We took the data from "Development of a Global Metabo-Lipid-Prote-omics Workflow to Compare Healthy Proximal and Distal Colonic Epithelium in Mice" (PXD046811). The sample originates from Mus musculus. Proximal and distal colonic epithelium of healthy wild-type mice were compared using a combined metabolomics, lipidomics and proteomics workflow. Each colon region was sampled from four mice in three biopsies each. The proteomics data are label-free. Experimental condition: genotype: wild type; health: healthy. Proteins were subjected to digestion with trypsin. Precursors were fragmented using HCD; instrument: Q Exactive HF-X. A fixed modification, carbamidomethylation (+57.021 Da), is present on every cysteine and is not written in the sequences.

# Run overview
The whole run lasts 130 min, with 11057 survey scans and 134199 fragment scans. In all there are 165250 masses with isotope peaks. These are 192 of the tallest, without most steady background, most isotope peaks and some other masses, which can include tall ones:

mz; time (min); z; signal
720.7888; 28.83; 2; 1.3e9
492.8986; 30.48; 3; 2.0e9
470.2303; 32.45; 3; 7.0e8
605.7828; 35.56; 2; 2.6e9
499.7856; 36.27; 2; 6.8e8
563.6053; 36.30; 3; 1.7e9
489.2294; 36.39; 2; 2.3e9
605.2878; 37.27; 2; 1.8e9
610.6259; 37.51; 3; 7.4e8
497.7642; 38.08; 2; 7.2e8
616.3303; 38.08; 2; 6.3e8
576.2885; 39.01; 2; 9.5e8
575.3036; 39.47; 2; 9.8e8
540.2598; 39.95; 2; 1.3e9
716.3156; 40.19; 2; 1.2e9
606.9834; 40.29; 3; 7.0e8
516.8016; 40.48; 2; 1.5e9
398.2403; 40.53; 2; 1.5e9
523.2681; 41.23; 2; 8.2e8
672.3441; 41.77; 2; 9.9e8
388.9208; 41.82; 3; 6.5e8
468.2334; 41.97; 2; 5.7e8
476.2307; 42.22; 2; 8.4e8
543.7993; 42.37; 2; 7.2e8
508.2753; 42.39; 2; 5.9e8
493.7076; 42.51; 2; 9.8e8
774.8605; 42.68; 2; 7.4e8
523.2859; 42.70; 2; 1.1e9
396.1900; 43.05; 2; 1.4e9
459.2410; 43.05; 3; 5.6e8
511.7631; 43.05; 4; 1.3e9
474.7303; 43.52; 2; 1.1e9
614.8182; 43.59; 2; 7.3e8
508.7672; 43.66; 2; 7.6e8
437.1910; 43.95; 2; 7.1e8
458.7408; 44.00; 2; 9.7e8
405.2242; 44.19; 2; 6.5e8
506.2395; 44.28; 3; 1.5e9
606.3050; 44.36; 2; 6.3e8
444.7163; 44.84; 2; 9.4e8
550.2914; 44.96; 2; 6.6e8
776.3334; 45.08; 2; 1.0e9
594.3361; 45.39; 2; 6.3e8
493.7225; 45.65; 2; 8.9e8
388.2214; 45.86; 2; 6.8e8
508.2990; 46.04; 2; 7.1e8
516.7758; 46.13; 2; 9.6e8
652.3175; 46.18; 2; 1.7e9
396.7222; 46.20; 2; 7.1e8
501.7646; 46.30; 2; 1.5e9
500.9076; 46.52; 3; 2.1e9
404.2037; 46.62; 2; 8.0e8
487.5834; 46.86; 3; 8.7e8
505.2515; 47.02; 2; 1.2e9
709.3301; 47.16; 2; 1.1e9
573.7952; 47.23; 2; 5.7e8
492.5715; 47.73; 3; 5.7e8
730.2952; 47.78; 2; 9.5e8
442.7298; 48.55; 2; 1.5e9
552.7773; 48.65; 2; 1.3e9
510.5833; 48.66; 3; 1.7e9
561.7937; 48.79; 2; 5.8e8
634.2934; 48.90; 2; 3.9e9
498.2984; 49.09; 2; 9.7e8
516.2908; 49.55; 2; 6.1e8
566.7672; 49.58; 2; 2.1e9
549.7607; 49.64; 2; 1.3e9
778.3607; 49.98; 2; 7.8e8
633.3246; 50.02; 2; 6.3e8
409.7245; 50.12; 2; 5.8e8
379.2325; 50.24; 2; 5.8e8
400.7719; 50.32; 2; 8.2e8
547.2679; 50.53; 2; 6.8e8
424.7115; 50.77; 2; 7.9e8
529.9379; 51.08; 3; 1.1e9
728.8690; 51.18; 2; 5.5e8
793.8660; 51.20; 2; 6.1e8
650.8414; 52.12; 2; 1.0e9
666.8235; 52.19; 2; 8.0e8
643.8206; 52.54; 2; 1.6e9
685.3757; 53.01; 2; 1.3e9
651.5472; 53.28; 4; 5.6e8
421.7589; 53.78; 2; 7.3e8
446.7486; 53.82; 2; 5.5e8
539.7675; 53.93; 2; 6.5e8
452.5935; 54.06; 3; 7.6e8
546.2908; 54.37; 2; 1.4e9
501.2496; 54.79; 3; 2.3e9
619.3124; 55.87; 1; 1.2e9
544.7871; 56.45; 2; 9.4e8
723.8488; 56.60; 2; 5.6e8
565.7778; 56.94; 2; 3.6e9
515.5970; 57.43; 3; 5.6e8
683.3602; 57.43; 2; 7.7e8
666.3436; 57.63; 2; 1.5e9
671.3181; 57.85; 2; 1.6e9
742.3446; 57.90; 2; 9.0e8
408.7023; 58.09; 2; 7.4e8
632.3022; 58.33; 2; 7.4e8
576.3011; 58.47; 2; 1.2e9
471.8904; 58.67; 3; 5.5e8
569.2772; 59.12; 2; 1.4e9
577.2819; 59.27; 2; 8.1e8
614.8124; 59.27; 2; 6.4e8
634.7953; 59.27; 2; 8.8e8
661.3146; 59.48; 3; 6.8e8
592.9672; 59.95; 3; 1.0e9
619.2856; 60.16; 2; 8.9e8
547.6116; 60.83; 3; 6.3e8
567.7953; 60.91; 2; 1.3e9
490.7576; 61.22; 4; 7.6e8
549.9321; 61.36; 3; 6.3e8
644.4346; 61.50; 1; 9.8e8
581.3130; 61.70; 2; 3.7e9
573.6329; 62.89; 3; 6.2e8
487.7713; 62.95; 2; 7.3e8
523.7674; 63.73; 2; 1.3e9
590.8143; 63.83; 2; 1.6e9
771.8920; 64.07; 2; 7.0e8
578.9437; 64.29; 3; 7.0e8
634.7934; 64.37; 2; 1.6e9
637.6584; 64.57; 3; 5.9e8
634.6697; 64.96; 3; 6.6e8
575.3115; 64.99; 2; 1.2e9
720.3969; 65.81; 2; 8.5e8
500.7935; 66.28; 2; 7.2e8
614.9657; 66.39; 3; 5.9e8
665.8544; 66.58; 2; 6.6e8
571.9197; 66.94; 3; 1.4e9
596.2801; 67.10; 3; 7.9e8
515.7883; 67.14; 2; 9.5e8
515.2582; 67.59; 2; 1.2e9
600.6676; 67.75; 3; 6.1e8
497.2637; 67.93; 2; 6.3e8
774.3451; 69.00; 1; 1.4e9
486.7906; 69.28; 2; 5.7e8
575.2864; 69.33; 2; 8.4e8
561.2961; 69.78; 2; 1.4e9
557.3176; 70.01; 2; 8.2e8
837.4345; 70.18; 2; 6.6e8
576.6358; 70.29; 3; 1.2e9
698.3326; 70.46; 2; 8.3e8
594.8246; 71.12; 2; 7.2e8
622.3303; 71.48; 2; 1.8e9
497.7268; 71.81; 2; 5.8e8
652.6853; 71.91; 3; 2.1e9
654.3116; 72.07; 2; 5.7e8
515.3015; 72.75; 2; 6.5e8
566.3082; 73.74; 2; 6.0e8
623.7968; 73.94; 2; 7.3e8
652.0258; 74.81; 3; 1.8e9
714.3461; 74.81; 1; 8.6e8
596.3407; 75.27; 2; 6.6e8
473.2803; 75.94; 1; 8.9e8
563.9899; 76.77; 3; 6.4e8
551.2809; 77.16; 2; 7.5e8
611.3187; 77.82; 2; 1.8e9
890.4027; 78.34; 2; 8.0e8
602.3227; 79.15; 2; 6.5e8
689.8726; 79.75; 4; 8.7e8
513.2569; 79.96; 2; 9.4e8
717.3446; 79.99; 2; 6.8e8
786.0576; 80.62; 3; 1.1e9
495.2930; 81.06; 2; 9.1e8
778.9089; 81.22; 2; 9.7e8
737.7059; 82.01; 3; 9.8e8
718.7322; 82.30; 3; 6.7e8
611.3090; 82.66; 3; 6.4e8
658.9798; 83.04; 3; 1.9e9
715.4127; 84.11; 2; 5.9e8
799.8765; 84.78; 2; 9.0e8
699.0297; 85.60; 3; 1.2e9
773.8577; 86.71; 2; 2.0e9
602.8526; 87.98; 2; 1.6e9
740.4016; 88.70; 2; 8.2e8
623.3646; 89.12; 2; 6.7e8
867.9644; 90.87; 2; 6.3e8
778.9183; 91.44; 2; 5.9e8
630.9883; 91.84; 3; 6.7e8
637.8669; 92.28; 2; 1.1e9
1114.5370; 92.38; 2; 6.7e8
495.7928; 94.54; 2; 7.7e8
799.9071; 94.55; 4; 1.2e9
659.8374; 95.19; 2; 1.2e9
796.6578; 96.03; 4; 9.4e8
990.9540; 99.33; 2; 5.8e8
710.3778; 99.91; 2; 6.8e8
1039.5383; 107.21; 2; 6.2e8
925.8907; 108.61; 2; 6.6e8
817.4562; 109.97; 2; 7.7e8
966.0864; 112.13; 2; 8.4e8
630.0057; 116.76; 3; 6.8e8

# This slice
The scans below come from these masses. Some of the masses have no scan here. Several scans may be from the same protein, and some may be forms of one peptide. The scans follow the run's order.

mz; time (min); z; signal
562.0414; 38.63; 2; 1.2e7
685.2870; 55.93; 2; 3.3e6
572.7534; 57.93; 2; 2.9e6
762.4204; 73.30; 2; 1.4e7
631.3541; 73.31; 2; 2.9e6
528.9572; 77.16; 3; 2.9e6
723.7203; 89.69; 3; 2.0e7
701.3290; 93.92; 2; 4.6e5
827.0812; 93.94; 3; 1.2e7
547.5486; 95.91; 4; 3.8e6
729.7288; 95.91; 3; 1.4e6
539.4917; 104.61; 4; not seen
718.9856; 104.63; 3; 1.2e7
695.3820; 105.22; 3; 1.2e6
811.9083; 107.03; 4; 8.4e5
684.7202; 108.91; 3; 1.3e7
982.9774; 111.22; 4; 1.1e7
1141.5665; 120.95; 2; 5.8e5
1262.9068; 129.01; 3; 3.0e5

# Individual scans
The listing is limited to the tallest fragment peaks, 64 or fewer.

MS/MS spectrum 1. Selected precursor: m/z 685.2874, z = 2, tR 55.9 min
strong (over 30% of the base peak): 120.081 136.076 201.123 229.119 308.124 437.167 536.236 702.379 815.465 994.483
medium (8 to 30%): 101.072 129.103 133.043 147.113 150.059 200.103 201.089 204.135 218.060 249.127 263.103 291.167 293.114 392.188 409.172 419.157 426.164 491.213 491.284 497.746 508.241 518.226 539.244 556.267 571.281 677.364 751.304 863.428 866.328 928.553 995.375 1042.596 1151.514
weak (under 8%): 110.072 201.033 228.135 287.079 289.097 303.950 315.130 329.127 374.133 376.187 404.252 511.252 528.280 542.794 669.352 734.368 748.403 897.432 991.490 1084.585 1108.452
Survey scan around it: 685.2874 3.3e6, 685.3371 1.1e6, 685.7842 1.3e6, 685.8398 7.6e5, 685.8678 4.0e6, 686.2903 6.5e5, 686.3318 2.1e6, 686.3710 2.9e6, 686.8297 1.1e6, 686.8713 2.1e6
Peak labels:
147.11  y(1) +K
204.14  y(2) +G
291.17  y(3) +S
404.25  y(4) +L
491.28  y(5) +S
677.36  y(6) +W
748.40  y(7) +A
863.43  y(8) +D
991.49  y(9) +Q
1151.51  y(10) +C
218.06  b(2) +GC
129.10  y(1)-H2O
101.07  immonium Q
133.04  immonium C(cam)
First choice: GCCQDAWSLSGK selected as M+1 - 90%
From: Ran guanine nucleotide release factor (Rangrf, Q9JIB0)

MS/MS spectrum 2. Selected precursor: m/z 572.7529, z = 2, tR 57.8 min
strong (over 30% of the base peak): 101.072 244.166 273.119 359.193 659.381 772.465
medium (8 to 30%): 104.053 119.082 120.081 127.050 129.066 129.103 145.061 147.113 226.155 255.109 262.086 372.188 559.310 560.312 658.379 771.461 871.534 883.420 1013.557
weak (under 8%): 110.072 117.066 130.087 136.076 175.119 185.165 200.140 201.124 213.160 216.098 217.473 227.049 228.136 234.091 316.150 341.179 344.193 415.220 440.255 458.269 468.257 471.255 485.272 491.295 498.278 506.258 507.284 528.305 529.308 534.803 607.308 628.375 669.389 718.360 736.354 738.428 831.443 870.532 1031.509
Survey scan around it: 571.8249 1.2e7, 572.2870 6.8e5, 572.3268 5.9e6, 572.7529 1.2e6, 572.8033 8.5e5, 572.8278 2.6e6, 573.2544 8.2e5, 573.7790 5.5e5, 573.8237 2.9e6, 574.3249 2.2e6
Peak labels:
147.11  y(1) +K
359.19  y(3) +PD
506.26  y(4) +F
607.31  y(5) +T
736.35  y(6) +E
883.42  y(7) +F
262.09  b(2) +TC
129.10  y(1)-H2O
130.09  y(1)-NH3
341.18  y(3)-H2O
234.09  a(2)
120.08  immonium F
First choice: TCFETFPDK - 85%
From: Glycogen phosphorylase, brain form (Pygb, Q8CI94)
Looks chimeric with: GSQVLVTVDPK/2 at m/z 571.82, with b(2) 145.06, y(2) 244.17, b(3) 273.12, b(4) 372.19, b(5) 485.27, y(5) 559.31, y(6) 658.38, y(7) 771.46, y(8) 870.53

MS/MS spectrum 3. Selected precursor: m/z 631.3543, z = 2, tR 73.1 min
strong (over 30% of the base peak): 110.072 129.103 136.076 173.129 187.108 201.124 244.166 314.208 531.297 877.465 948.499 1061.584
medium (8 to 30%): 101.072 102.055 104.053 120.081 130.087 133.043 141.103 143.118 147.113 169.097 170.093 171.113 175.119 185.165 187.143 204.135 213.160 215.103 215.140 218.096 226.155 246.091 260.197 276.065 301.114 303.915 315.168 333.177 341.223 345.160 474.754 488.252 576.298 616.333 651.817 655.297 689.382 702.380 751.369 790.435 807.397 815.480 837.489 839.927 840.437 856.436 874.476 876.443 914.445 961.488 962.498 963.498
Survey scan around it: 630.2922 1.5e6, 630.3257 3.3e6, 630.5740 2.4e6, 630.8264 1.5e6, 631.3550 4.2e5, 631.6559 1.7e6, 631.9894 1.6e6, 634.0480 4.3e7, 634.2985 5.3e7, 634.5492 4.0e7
Peak labels:
147.11  y(1) +K
204.14  y(2) +G
333.18  y(3) +E
576.30  y(5) +KD
689.38  y(6) +L
790.44  y(7) +T
877.47  y(8) +S
948.50  y(9) +A
474.75  y(9)^2
1061.58  y(10) +L
531.30  y(10)^2
201.12  b(2) +SI
314.21  b(3) +L
129.10  y(1)-H2O
130.09  y(1)-NH3
187.11  y(2)-NH3
315.17  y(3)-H2O
173.13  a(2)
187.14  int TL-CO
215.14  int TL
102.06  immonium E
First choice: SILASTLKDEGK - 99%
From: WD repeat-containing protein 1 (Wdr1, O88342)

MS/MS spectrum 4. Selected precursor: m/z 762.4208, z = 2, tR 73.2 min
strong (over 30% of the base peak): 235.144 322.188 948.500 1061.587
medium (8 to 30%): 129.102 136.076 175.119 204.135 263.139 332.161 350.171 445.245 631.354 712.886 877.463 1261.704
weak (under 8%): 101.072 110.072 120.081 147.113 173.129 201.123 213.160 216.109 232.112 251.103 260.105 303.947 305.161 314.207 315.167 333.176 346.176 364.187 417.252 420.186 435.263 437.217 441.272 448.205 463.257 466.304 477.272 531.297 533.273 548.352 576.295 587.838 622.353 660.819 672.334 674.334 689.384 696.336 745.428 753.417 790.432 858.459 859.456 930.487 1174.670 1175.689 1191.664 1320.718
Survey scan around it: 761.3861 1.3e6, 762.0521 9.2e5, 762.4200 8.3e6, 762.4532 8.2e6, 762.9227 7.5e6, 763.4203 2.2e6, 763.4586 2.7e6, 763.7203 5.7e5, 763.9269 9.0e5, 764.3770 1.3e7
Compared with scan 3, the neutral mass is about 262.13 Da heavier. The two peak together, so the shorter may have broken off the longer in the ion source. Shared peaks include scan 3's y(3), y(5), y(6), y(7), y(8), y(9), y(10) and y(10)^2. Moved by the same mass: scan 3's b(2) to 463.26 (b(4) here).
Peak labels:
147.11  y(1) +K
204.14  y(2) +G
333.18  y(3) +E
448.21  y(4) +D
576.30  y(5) +K
689.38  y(6) +L
790.43  y(7) +T
877.46  y(8) +S
948.50  y(9) +A
1061.59  y(10) +L
531.30  y(10)^2
1174.67  y(11) +I
587.84  y(11)^2
1261.70  y(12) +S
631.35  y(12)^2
712.89  y(13)^2 +Y
263.14  b(2) +VY
350.17  b(3) +S
463.26  b(4) +I
1191.66  b(11)
1320.72  b(12) +E
129.10  y(1)-H2O
315.17  y(3)-H2O
859.46  y(8)-H2O
930.49  y(9)-H2O
622.35  y(12)-H2O^2
332.16  b(3)-H2O
445.25  b(4)-H2O
235.14  a(2)
435.26  a(4)
753.42  precursor-H2O^2
173.13  int SI-CO
201.12  int SI
251.10  int YS
314.21  int SIL
346.18  int YSI-H2O
364.19  int YSI
477.27  int YSIL
136.08  immonium Y
First choice: VYSILASTLKDEGK - 99%
From: WD repeat-containing protein 1 (Wdr1, O88342)

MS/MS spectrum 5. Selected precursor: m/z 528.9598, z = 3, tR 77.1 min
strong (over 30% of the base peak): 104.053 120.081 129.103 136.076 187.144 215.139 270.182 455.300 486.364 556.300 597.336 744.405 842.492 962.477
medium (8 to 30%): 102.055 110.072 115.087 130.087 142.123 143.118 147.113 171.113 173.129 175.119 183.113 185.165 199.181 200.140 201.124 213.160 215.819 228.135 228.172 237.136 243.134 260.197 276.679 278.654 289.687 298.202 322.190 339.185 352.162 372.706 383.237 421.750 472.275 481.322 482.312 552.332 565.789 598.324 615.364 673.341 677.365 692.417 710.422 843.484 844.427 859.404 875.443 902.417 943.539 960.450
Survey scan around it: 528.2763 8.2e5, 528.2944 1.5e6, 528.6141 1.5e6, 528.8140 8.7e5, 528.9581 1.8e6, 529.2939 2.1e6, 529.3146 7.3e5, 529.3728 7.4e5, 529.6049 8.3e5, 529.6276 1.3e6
Peak labels:
147.11  y(1) +K
383.24  y(3) +HV
482.31  y(4) +V
597.34  y(5) +D
744.41  y(6) +F
372.71  y(6)^2
875.44  y(7) +M
962.48  y(8) +S
565.79  y(10)^2 +PA
228.17  b(2) +VK
455.30  b(4) +IN
276.68  b(5)^2 +P
710.42  b(7) +AS
129.10  y(1)-H2O
130.09  y(1)-NH3
692.42  b(7)-H2O
352.16  int DVH
104.05  immonium M
110.07  immonium H
120.08  immonium F
First choice: VKINPASMFDVHVK - 99%
From: Glycogen phosphorylase, brain form (Pygb, Q8CI94)

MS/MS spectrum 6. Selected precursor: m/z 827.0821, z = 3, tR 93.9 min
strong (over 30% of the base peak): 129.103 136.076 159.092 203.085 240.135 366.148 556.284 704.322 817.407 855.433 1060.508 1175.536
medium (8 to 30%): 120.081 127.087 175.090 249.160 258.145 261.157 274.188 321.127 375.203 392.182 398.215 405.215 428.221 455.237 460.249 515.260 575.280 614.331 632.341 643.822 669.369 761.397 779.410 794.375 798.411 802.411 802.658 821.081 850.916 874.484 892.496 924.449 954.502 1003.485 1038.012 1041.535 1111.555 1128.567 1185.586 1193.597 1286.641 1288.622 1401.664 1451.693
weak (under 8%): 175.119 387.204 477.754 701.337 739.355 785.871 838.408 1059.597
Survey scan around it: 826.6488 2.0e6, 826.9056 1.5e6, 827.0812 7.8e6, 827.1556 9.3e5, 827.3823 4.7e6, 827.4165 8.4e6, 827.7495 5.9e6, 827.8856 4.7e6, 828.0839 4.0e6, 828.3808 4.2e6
Peak labels:
261.16  y(2) +NK
398.22  y(3) +H
455.24  y(4) +G
556.28  y(5) +T
669.37  y(6) +I
798.41  y(7) +E
855.43  y(8) +G
428.22  y(8)^2
954.50  y(9) +V
477.75  y(9)^2
1041.54  y(10) +S
1128.57  y(11) +S
1185.59  y(12) +G
1286.64  y(13) +T
643.82  y(13)^2
1401.66  y(14) +D
701.34  y(14)^2
794.38  y(15)^2 +W
850.92  y(16)^2 +L
924.45  y(17)^2 +F
1038.01  y(20)^2 +GAV
1111.56  y(21)^2 +F
258.15  b(2) +EK
405.22  b(3) +F
632.34  b(6) +GAV
779.41  b(7) +F
892.50  b(8) +L
1193.60  b(10) +WD
129.10  y(1)-H2O
838.41  y(8)-NH3
240.14  b(2)-H2O
387.20  b(3)-H2O
515.26  b(5)-H2O
614.33  b(6)-H2O
761.40  b(7)-H2O
874.48  b(8)-H2O
821.08  precursor-H2O^3
375.20  int FGAV
120.08  immonium F
159.09  immonium W
First choice: EKFGAVFLWDTGSSVGEITGHNK - 99%
From: WD repeat-containing protein 1 (Wdr1, O88342)
Looks chimeric with: AMYIDGWIEDGEVR/2 at m/z 827.38, with y(1) 175.12, b(2) 203.09, y(2) 274.19, b(3) 366.15, y(4) 460.25, y(5) 575.28, y(6) 704.32, y(7) 817.41, y(8) 1003.49, y(9) 1060.51, y(10) 1175.54, y(11) 1288.62

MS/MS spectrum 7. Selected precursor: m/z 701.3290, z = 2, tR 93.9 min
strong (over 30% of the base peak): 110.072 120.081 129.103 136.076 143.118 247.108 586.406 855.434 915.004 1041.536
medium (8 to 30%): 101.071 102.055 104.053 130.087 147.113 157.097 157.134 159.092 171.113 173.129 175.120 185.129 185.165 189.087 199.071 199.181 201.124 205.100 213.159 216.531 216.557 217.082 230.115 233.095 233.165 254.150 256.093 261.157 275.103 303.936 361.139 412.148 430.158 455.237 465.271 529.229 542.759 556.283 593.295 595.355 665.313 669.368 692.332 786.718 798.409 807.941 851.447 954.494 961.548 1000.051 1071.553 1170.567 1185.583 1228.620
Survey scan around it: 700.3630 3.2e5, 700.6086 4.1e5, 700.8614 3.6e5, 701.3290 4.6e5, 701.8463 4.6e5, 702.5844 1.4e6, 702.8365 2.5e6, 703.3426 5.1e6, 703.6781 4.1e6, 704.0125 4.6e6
Against scan 6, this peptide measures about 1077.58 Da lighter. Shared peaks include that scan's y(4), y(5), y(6), y(7), y(8), y(9), y(10) and y(12).
Peak labels:
147.11  y(1) +K
261.16  y(2) +N
455.24  y(4) +GH
556.28  y(5) +T
669.37  y(6) +I
798.41  y(7) +E
855.43  y(8) +G
954.49  y(9) +V
1041.54  y(10) +S
1185.58  y(12) +GS
593.30  y(12)^2
217.08  b(2) +DT
361.14  b(4) +GS
129.10  y(1)-H2O
130.09  y(1)-NH3
199.07  b(2)-H2O
256.09  b(3)-H2O
430.16  b(5)-H2O
529.23  b(6)-H2O
189.09  a(2)
692.33  precursor-H2O^2
102.06  immonium E
110.07  immonium H
First choice: DTGSSVGEITGHNK - 90%
From: WD repeat-containing protein 1 (Wdr1, O88342)

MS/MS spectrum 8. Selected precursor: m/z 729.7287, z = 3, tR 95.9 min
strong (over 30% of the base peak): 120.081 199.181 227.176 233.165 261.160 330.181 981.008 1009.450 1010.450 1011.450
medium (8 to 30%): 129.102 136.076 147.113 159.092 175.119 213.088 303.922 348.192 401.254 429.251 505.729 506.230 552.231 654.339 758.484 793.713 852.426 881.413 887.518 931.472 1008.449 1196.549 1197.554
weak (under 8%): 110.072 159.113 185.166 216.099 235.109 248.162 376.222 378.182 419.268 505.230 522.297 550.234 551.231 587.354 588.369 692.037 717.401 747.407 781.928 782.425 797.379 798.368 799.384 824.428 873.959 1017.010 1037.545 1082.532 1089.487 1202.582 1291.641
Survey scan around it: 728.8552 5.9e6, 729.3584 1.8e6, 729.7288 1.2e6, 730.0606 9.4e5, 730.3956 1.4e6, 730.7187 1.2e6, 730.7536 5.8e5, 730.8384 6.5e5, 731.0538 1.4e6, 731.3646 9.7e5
Peak labels:
147.11  y(1) +K
248.16  y(2) +T
747.41  y(6)
1291.64  y(10)
824.43  y(13)^2 +EKV
873.96  y(14)^2 +V
931.47  y(15)^2 +D
981.01  y(16)^2 +V
654.34  y(16)^3
1037.55  y(17)^2 +L
692.04  y(17)^3
227.18  b(2) +IL
129.10  y(1)-H2O
429.25  y(7)-H2O^2
199.18  a(2)
159.09  immonium W
First choice: ILVDVEKVDWDKAWEITK - 99%
From: Glycogen phosphorylase, brain form (Pygb, Q8CI94)

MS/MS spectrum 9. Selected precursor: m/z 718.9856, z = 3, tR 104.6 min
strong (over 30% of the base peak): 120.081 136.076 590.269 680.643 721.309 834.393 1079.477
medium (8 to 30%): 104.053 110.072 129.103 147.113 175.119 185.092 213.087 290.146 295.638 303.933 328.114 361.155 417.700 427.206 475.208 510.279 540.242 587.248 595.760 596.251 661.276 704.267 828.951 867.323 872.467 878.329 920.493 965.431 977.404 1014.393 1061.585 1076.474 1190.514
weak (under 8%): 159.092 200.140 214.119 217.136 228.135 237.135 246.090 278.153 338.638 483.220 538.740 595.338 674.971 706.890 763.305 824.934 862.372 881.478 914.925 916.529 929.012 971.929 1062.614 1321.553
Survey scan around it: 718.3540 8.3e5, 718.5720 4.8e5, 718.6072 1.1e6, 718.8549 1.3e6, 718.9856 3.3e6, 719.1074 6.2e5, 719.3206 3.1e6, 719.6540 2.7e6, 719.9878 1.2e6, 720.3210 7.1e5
Peak labels:
175.12  y(1) +R
290.15  y(2) +D
427.21  y(3) +H
590.27  y(4) +Y
295.64  y(4)^2
721.31  y(5) +M
361.16  y(5)^2
834.39  y(6) +L
417.70  y(6)^2
965.43  y(7) +M
483.22  y(7)^2
1079.48  y(8) +N
540.24  y(8)^2
971.93  y(15)^2
680.64  y(16)^3 +P
213.09  b(2) +DP
328.11  b(3) +D
763.31  b(6) +CFK
878.33  b(7) +D
977.40  b(8) +V
1076.47  b(9) +V
538.74  b(9)^2
1190.51  b(10) +N
595.76  b(10)^2
1321.55  b(11) +M
661.28  b(11)^2
587.25  b(10)-NH3^2
185.09  a(2)
214.12  int VN
246.09  int NM
104.05  immonium M
110.07  immonium H
120.08  immonium F
136.08  immonium Y
First choice: DPDCFKDVVNMLMYHDR - 99%
From: Glycogen phosphorylase, brain form (Pygb, Q8CI94)

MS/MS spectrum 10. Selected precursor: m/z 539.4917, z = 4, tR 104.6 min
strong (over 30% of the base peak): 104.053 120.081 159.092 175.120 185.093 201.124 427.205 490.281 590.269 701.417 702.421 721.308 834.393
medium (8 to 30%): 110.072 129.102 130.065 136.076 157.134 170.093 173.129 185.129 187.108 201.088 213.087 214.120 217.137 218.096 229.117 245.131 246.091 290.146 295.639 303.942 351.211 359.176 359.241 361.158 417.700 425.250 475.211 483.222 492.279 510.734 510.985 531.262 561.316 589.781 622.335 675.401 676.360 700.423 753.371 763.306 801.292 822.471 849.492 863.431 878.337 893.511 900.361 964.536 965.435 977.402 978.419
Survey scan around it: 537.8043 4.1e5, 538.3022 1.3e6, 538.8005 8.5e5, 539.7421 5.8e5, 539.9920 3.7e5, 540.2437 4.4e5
The same neutral mass as scan 9, in a different charge state and at about the same time. The peaks in common include scan 9's y(4), y(4)^2, y(5), y(5)^2, y(6), y(6)^2, y(7) and y(7)^2.
Peak labels:
175.12  y(1) +R
290.15  y(2) +D
427.21  y(3) +H
590.27  y(4) +Y
295.64  y(4)^2
721.31  y(5) +M
361.16  y(5)^2
834.39  y(6) +L
417.70  y(6)^2
965.44  y(7) +M
483.22  y(7)^2
589.78  y(9)^2 +VN
510.73  y(16)^4
213.09  b(2) +DP
763.31  b(6)
878.34  b(7) +D
977.40  b(8) +V
185.09  a(2)
214.12  int VN
217.14  int ML-CO
218.10  int NM-CO
245.13  int ML
246.09  int NM
359.18  int NML
104.05  immonium M
110.07  immonium H
120.08  immonium F
136.08  immonium Y
510.99  y(16)^4+i
First choice: DPDCFKDVVNMLMYHDR - 99%
From: Glycogen phosphorylase, brain form (Pygb, Q8CI94)

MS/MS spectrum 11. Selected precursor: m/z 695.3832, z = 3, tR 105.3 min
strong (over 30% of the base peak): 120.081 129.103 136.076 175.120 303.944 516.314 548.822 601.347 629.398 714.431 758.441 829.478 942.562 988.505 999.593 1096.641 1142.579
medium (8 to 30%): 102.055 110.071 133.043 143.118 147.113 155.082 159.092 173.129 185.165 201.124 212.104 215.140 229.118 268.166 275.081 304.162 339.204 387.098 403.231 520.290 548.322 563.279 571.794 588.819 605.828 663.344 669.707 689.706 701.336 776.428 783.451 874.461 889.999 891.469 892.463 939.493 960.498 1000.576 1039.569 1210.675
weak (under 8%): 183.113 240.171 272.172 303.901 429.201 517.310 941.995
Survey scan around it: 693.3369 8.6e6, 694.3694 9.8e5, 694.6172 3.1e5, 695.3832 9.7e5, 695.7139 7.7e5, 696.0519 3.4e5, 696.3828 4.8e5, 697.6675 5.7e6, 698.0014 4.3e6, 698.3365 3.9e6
Peak labels:
175.12  y(1) +R
304.16  y(2) +E
403.23  y(3) +V
516.31  y(4) +I
629.40  y(5) +I
758.44  y(6) +E
829.48  y(7) +A
942.56  y(8) +L
999.59  y(9) +G
1096.64  y(10) +P
548.82  y(10)^2
1210.68  y(11) +N
601.35  b(4)
714.43  b(5) +L
874.46  b(6) +C
988.51  b(7) +N
1142.58  b(9) +PG
571.79  b(9)^2
563.28  b(9)-NH3^2
689.71  precursor-NH3^3
155.08  int PG
201.12  int VE-CO
212.10  int NP
229.12  int VE
268.17  int PGL
275.08  int CN
339.20  int PGLA
102.06  immonium E
133.04  immonium C(cam)
159.09  immonium W
First choice: RW[Dioxidation]LLLCNPGLAEIIVER - 85%
From: Glycogen phosphorylase, brain form (Pygb, Q8CI94)

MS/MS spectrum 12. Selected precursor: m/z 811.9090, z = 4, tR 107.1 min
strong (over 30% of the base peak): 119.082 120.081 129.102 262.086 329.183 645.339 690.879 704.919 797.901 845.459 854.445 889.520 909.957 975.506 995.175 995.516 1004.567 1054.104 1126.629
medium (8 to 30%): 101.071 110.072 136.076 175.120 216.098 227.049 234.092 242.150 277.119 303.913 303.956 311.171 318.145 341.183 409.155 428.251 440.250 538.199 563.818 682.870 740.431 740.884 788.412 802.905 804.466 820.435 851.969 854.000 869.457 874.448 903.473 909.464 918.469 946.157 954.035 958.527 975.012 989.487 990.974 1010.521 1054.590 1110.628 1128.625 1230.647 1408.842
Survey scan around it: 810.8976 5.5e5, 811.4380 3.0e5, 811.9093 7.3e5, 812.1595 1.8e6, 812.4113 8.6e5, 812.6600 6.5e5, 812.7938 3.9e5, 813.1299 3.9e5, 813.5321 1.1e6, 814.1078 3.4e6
Peak labels:
175.12  y(1) +R
645.34  y(5)
845.46  y(7) +SI
958.53  y(8) +L
1126.63  y(10) +PA
563.82  y(10)^2
682.87  y(12)^2 +TH
797.90  y(14)^2 +N[Deamidated]D
854.45  y(15)^2 +L
918.47  y(16)^2 +Q
975.01  y(17)^2 +I
1010.52  y(18)^2 +A
820.44  y(22)^3
869.46  y(23)^3 +F
946.16  y(25)^3 +ET
995.18  y(26)^3 +F
262.09  b(2) +TC
409.16  b(3) +F
538.20  b(4) +E
909.46  y(16)-H2O^2
909.96  y(16)-NH3^2
234.09  a(2)
242.15  int IQ
277.12  int FE
341.18  int PDK
440.25  int PDKV
101.07  immonium Q
110.07  immonium H
120.08  immonium F
975.51  y(17)^2+i
995.52  y(26)^3+i
First choice: TCFETFPDKVAIQLN[Deamidated]DTHPALSIPELMR - 90%
From: Glycogen phosphorylase, brain form (Pygb, Q8CI94)

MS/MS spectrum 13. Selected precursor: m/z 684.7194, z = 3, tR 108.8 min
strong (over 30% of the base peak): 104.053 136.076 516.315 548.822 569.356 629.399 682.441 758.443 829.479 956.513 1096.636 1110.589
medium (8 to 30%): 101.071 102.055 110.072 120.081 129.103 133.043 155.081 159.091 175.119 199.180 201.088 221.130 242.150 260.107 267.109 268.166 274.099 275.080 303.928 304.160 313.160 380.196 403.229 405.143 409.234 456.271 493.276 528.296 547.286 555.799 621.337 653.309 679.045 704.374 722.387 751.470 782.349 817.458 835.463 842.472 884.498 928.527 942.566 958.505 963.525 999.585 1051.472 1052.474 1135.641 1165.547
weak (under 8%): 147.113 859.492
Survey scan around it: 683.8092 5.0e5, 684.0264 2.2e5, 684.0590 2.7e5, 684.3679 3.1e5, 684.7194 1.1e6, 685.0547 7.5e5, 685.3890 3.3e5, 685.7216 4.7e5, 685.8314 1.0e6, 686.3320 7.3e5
Compared with scan 11, this peptide measures about 31.99 Da lighter. The peaks in common include that scan's y(4), y(5), y(6), y(7), y(8), y(9), y(10) and y(10)^2. Shifted by that mass: scan 11's b(4) to 569.36, b(5) to 682.44, b(6) to 842.47, b(7) to 956.51, b(9) to 1110.59.
Peak labels:
175.12  y(1) +R
304.16  y(2) +E
403.23  y(3) +V
516.32  y(4) +I
629.40  y(5) +I
758.44  y(6) +E
829.48  y(7) +A
942.57  y(8) +L
999.59  y(9) +G
1096.64  y(10) +P
548.82  y(10)^2
456.27  b(3) +RWL
569.36  b(4) +L
682.44  b(5) +L
842.47  b(6) +C
956.51  b(7) +N
1110.59  b(9) +PG
555.80  b(9)^2
547.29  b(9)-NH3^2
679.05  precursor-NH3^3
155.08  int PG
201.09  int AE
242.15  int GLA
268.17  int PGL
275.08  int CN
102.06  immonium E
133.04  immonium C(cam)
159.09  immonium W
First choice: RWLLLCNPGLAEIIVER - 99%
From: Glycogen phosphorylase, brain form (Pygb, Q8CI94)

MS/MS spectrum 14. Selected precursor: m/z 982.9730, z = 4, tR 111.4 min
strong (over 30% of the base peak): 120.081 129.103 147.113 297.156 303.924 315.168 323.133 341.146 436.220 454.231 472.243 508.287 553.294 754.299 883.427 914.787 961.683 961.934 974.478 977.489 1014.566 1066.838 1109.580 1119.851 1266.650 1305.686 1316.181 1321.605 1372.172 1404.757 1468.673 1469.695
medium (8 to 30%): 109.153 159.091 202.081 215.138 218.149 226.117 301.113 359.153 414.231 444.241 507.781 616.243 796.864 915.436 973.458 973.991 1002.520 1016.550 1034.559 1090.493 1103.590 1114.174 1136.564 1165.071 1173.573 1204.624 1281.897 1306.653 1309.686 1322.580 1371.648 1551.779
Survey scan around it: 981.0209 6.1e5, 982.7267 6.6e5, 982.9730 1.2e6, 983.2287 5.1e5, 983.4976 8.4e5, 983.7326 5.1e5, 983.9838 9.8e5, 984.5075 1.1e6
Peak labels:
147.11  y(1) +K
218.15  y(2) +A
1321.61  y(11)
1468.67  y(12) +F
883.43  y(15)^2 +PTV
1371.65  y(23)^2
914.79  y(23)^3
1066.84  y(28)^3
359.15  b(4)
472.24  b(5) +L
129.10  y(1)-H2O
341.15  b(4)-H2O
454.23  b(5)-H2O
553.29  b(6)-H2O
444.24  a(5)
301.11  int GN[Deamidated]Q
120.08  immonium F
First choice: EGATLVCGGN[Deamidated]QVPRPGFFFQPTVFTDVEDHMYIAK - 60% or EGATLVCGGNQVPRPGFFFQ[Deamidated]PTVFTDVEDHMYIAK - 10% or EGATLVCGGNQVPRPGFFFQPTVFTDVEDHMYIAK selected as M+1 - 10% or EGATLVCGGNQ[Deamidated]VPRPGFFFQPTVFTDVEDHMYIAK - 10%
From: Cytosolic 10-formyltetrahydrofolate dehydrogenase (Aldh1l1, Q8R0Y6)

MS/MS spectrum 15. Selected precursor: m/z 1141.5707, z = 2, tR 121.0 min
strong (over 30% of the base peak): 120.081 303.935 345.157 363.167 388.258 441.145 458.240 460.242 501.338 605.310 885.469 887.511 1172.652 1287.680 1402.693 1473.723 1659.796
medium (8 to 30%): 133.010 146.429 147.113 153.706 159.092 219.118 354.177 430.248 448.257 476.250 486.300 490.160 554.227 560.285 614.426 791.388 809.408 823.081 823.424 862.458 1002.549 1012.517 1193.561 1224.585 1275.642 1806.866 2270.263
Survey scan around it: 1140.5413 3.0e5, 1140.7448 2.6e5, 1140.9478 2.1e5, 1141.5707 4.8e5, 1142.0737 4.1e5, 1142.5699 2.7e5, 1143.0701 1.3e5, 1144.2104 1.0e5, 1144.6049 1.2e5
Peak labels:
147.11  y(1) +K
388.26  y(3) +LQ
501.34  y(4) +L
614.43  y(5) +L
887.51  y(8) +TGD
1002.55  y(9) +D
1172.65  y(11) +GL
1287.68  y(12) +D
1402.69  y(13) +D
1473.72  y(14) +A
1659.80  y(15) +W
1806.87  y(16) +F
363.17  b(4)
476.25  b(5) +I
809.41  b(7) +FW
345.16  b(4)-H2O
458.24  b(5)-H2O
605.31  b(6)-H2O
791.39  b(7)-H2O
448.26  a(5)
120.08  immonium F
159.09  immonium W
First choice: GGFTIFWADDGLDTGDLLLQK - 99%
From: Cytosolic 10-formyltetrahydrofolate dehydrogenase (Aldh1l1, Q8R0Y6)

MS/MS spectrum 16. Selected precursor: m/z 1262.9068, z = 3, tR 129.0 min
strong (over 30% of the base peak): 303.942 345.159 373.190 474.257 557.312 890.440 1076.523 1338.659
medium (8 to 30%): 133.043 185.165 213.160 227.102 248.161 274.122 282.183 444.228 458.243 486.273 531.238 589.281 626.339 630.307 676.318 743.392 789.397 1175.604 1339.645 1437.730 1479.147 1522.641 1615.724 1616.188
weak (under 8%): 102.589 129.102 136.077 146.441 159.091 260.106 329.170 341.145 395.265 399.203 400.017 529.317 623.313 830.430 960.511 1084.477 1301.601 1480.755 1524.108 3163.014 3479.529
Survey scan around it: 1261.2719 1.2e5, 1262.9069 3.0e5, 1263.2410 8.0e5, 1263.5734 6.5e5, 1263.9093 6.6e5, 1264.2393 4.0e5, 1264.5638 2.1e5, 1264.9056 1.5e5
Peak labels:
248.16  y(2) +TK
474.26  y(4) +PE
589.28  y(5) +D
676.32  y(6) +S
789.40  y(7) +L
890.44  y(8) +T
1076.52  y(9) +W
1175.60  y(10) +V
1338.66  y(11) +Y
1437.73  y(12) +V
1479.15  y(26)^2
1522.64  y(27)^2 +S
1615.72  y(28)^2 +W
213.16  b(2) +IV
373.19  b(3) +C
486.27  b(4) +L
557.31  b(5) +A
743.39  b(6) +W
830.43  b(7) +S
129.10  y(1)-H2O
185.17  a(2)
529.32  a(5)
227.10  int PE
260.11  int VC
274.12  int CL
345.16  int CLA
444.23  int VCLA
458.24  int LAWS
531.24  int CLAW
133.04  immonium C(cam)
136.08  immonium Y
159.09  immonium W
First choice: IVCLAWSPDNEHFASGGMDMMVYVWTLSDPETK - 99%
From: WD repeat-containing protein 1 (Wdr1, O88342)

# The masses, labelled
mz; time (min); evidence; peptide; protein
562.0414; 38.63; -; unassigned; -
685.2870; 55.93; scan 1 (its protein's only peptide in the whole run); GCCQDAWSLSGK selected as M+1; Rangrf (rests on one peptide)
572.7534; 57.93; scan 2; TCFETFPDK; Pygb
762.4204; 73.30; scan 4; VYSILASTLKDEGK; Wdr1
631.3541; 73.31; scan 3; SILASTLKDEGK; Wdr1
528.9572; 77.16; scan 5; VKINPASMFDVHVK; Pygb
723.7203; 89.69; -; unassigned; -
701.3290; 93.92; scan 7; DTGSSVGEITGHNK; Wdr1
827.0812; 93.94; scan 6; EKFGAVFLWDTGSSVGEITGHNK; Wdr1
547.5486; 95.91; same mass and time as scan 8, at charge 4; ILVDVEKVDWDKAWEITK; Pygb
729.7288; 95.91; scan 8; ILVDVEKVDWDKAWEITK; Pygb
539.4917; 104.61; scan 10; DPDCFKDVVNMLMYHDR; Pygb
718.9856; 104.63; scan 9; DPDCFKDVVNMLMYHDR; Pygb
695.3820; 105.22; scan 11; RW[Dioxidation]LLLCNPGLAEIIVER; Pygb
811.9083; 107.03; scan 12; TCFETFPDKVAIQLN[Deamidated]DTHPALSIPELMR; Pygb
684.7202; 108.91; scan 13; RWLLLCNPGLAEIIVER; Pygb
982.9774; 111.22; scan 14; EGATLVCGGN[Deamidated]QVPRPGFFFQPTVFTDVEDHMYIAK (modification uncertain); Aldh1l1
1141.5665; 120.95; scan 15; GGFTIFWADDGLDTGDLLLQK; Aldh1l1
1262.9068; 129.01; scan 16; IVCLAWSPDNEHFASGGMDMMVYVWTLSDPETK; Wdr1

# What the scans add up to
- Scans 2, 5, 8, 9, 10, 11, 12 and 13: 6 peptides of Glycogen phosphorylase, brain form (Pygb, Q8CI94). These scans cover residues 325-370, 491-507, 556-569 and 755-771 of its 843 residues.
- Scans 3, 4, 6, 7 and 16: 5 peptides of WD repeat-containing protein 1 (Wdr1, O88342). These scans cover residues 125-147, 471-484 and 535-567 of its 606 residues.
- Scans 14 and 15: 2 peptides of Cytosolic 10-formyltetrahydrofolate dehydrogenase (Aldh1l1, Q8R0Y6). These scans cover residues 130-150 and 768-802 of its 902 residues.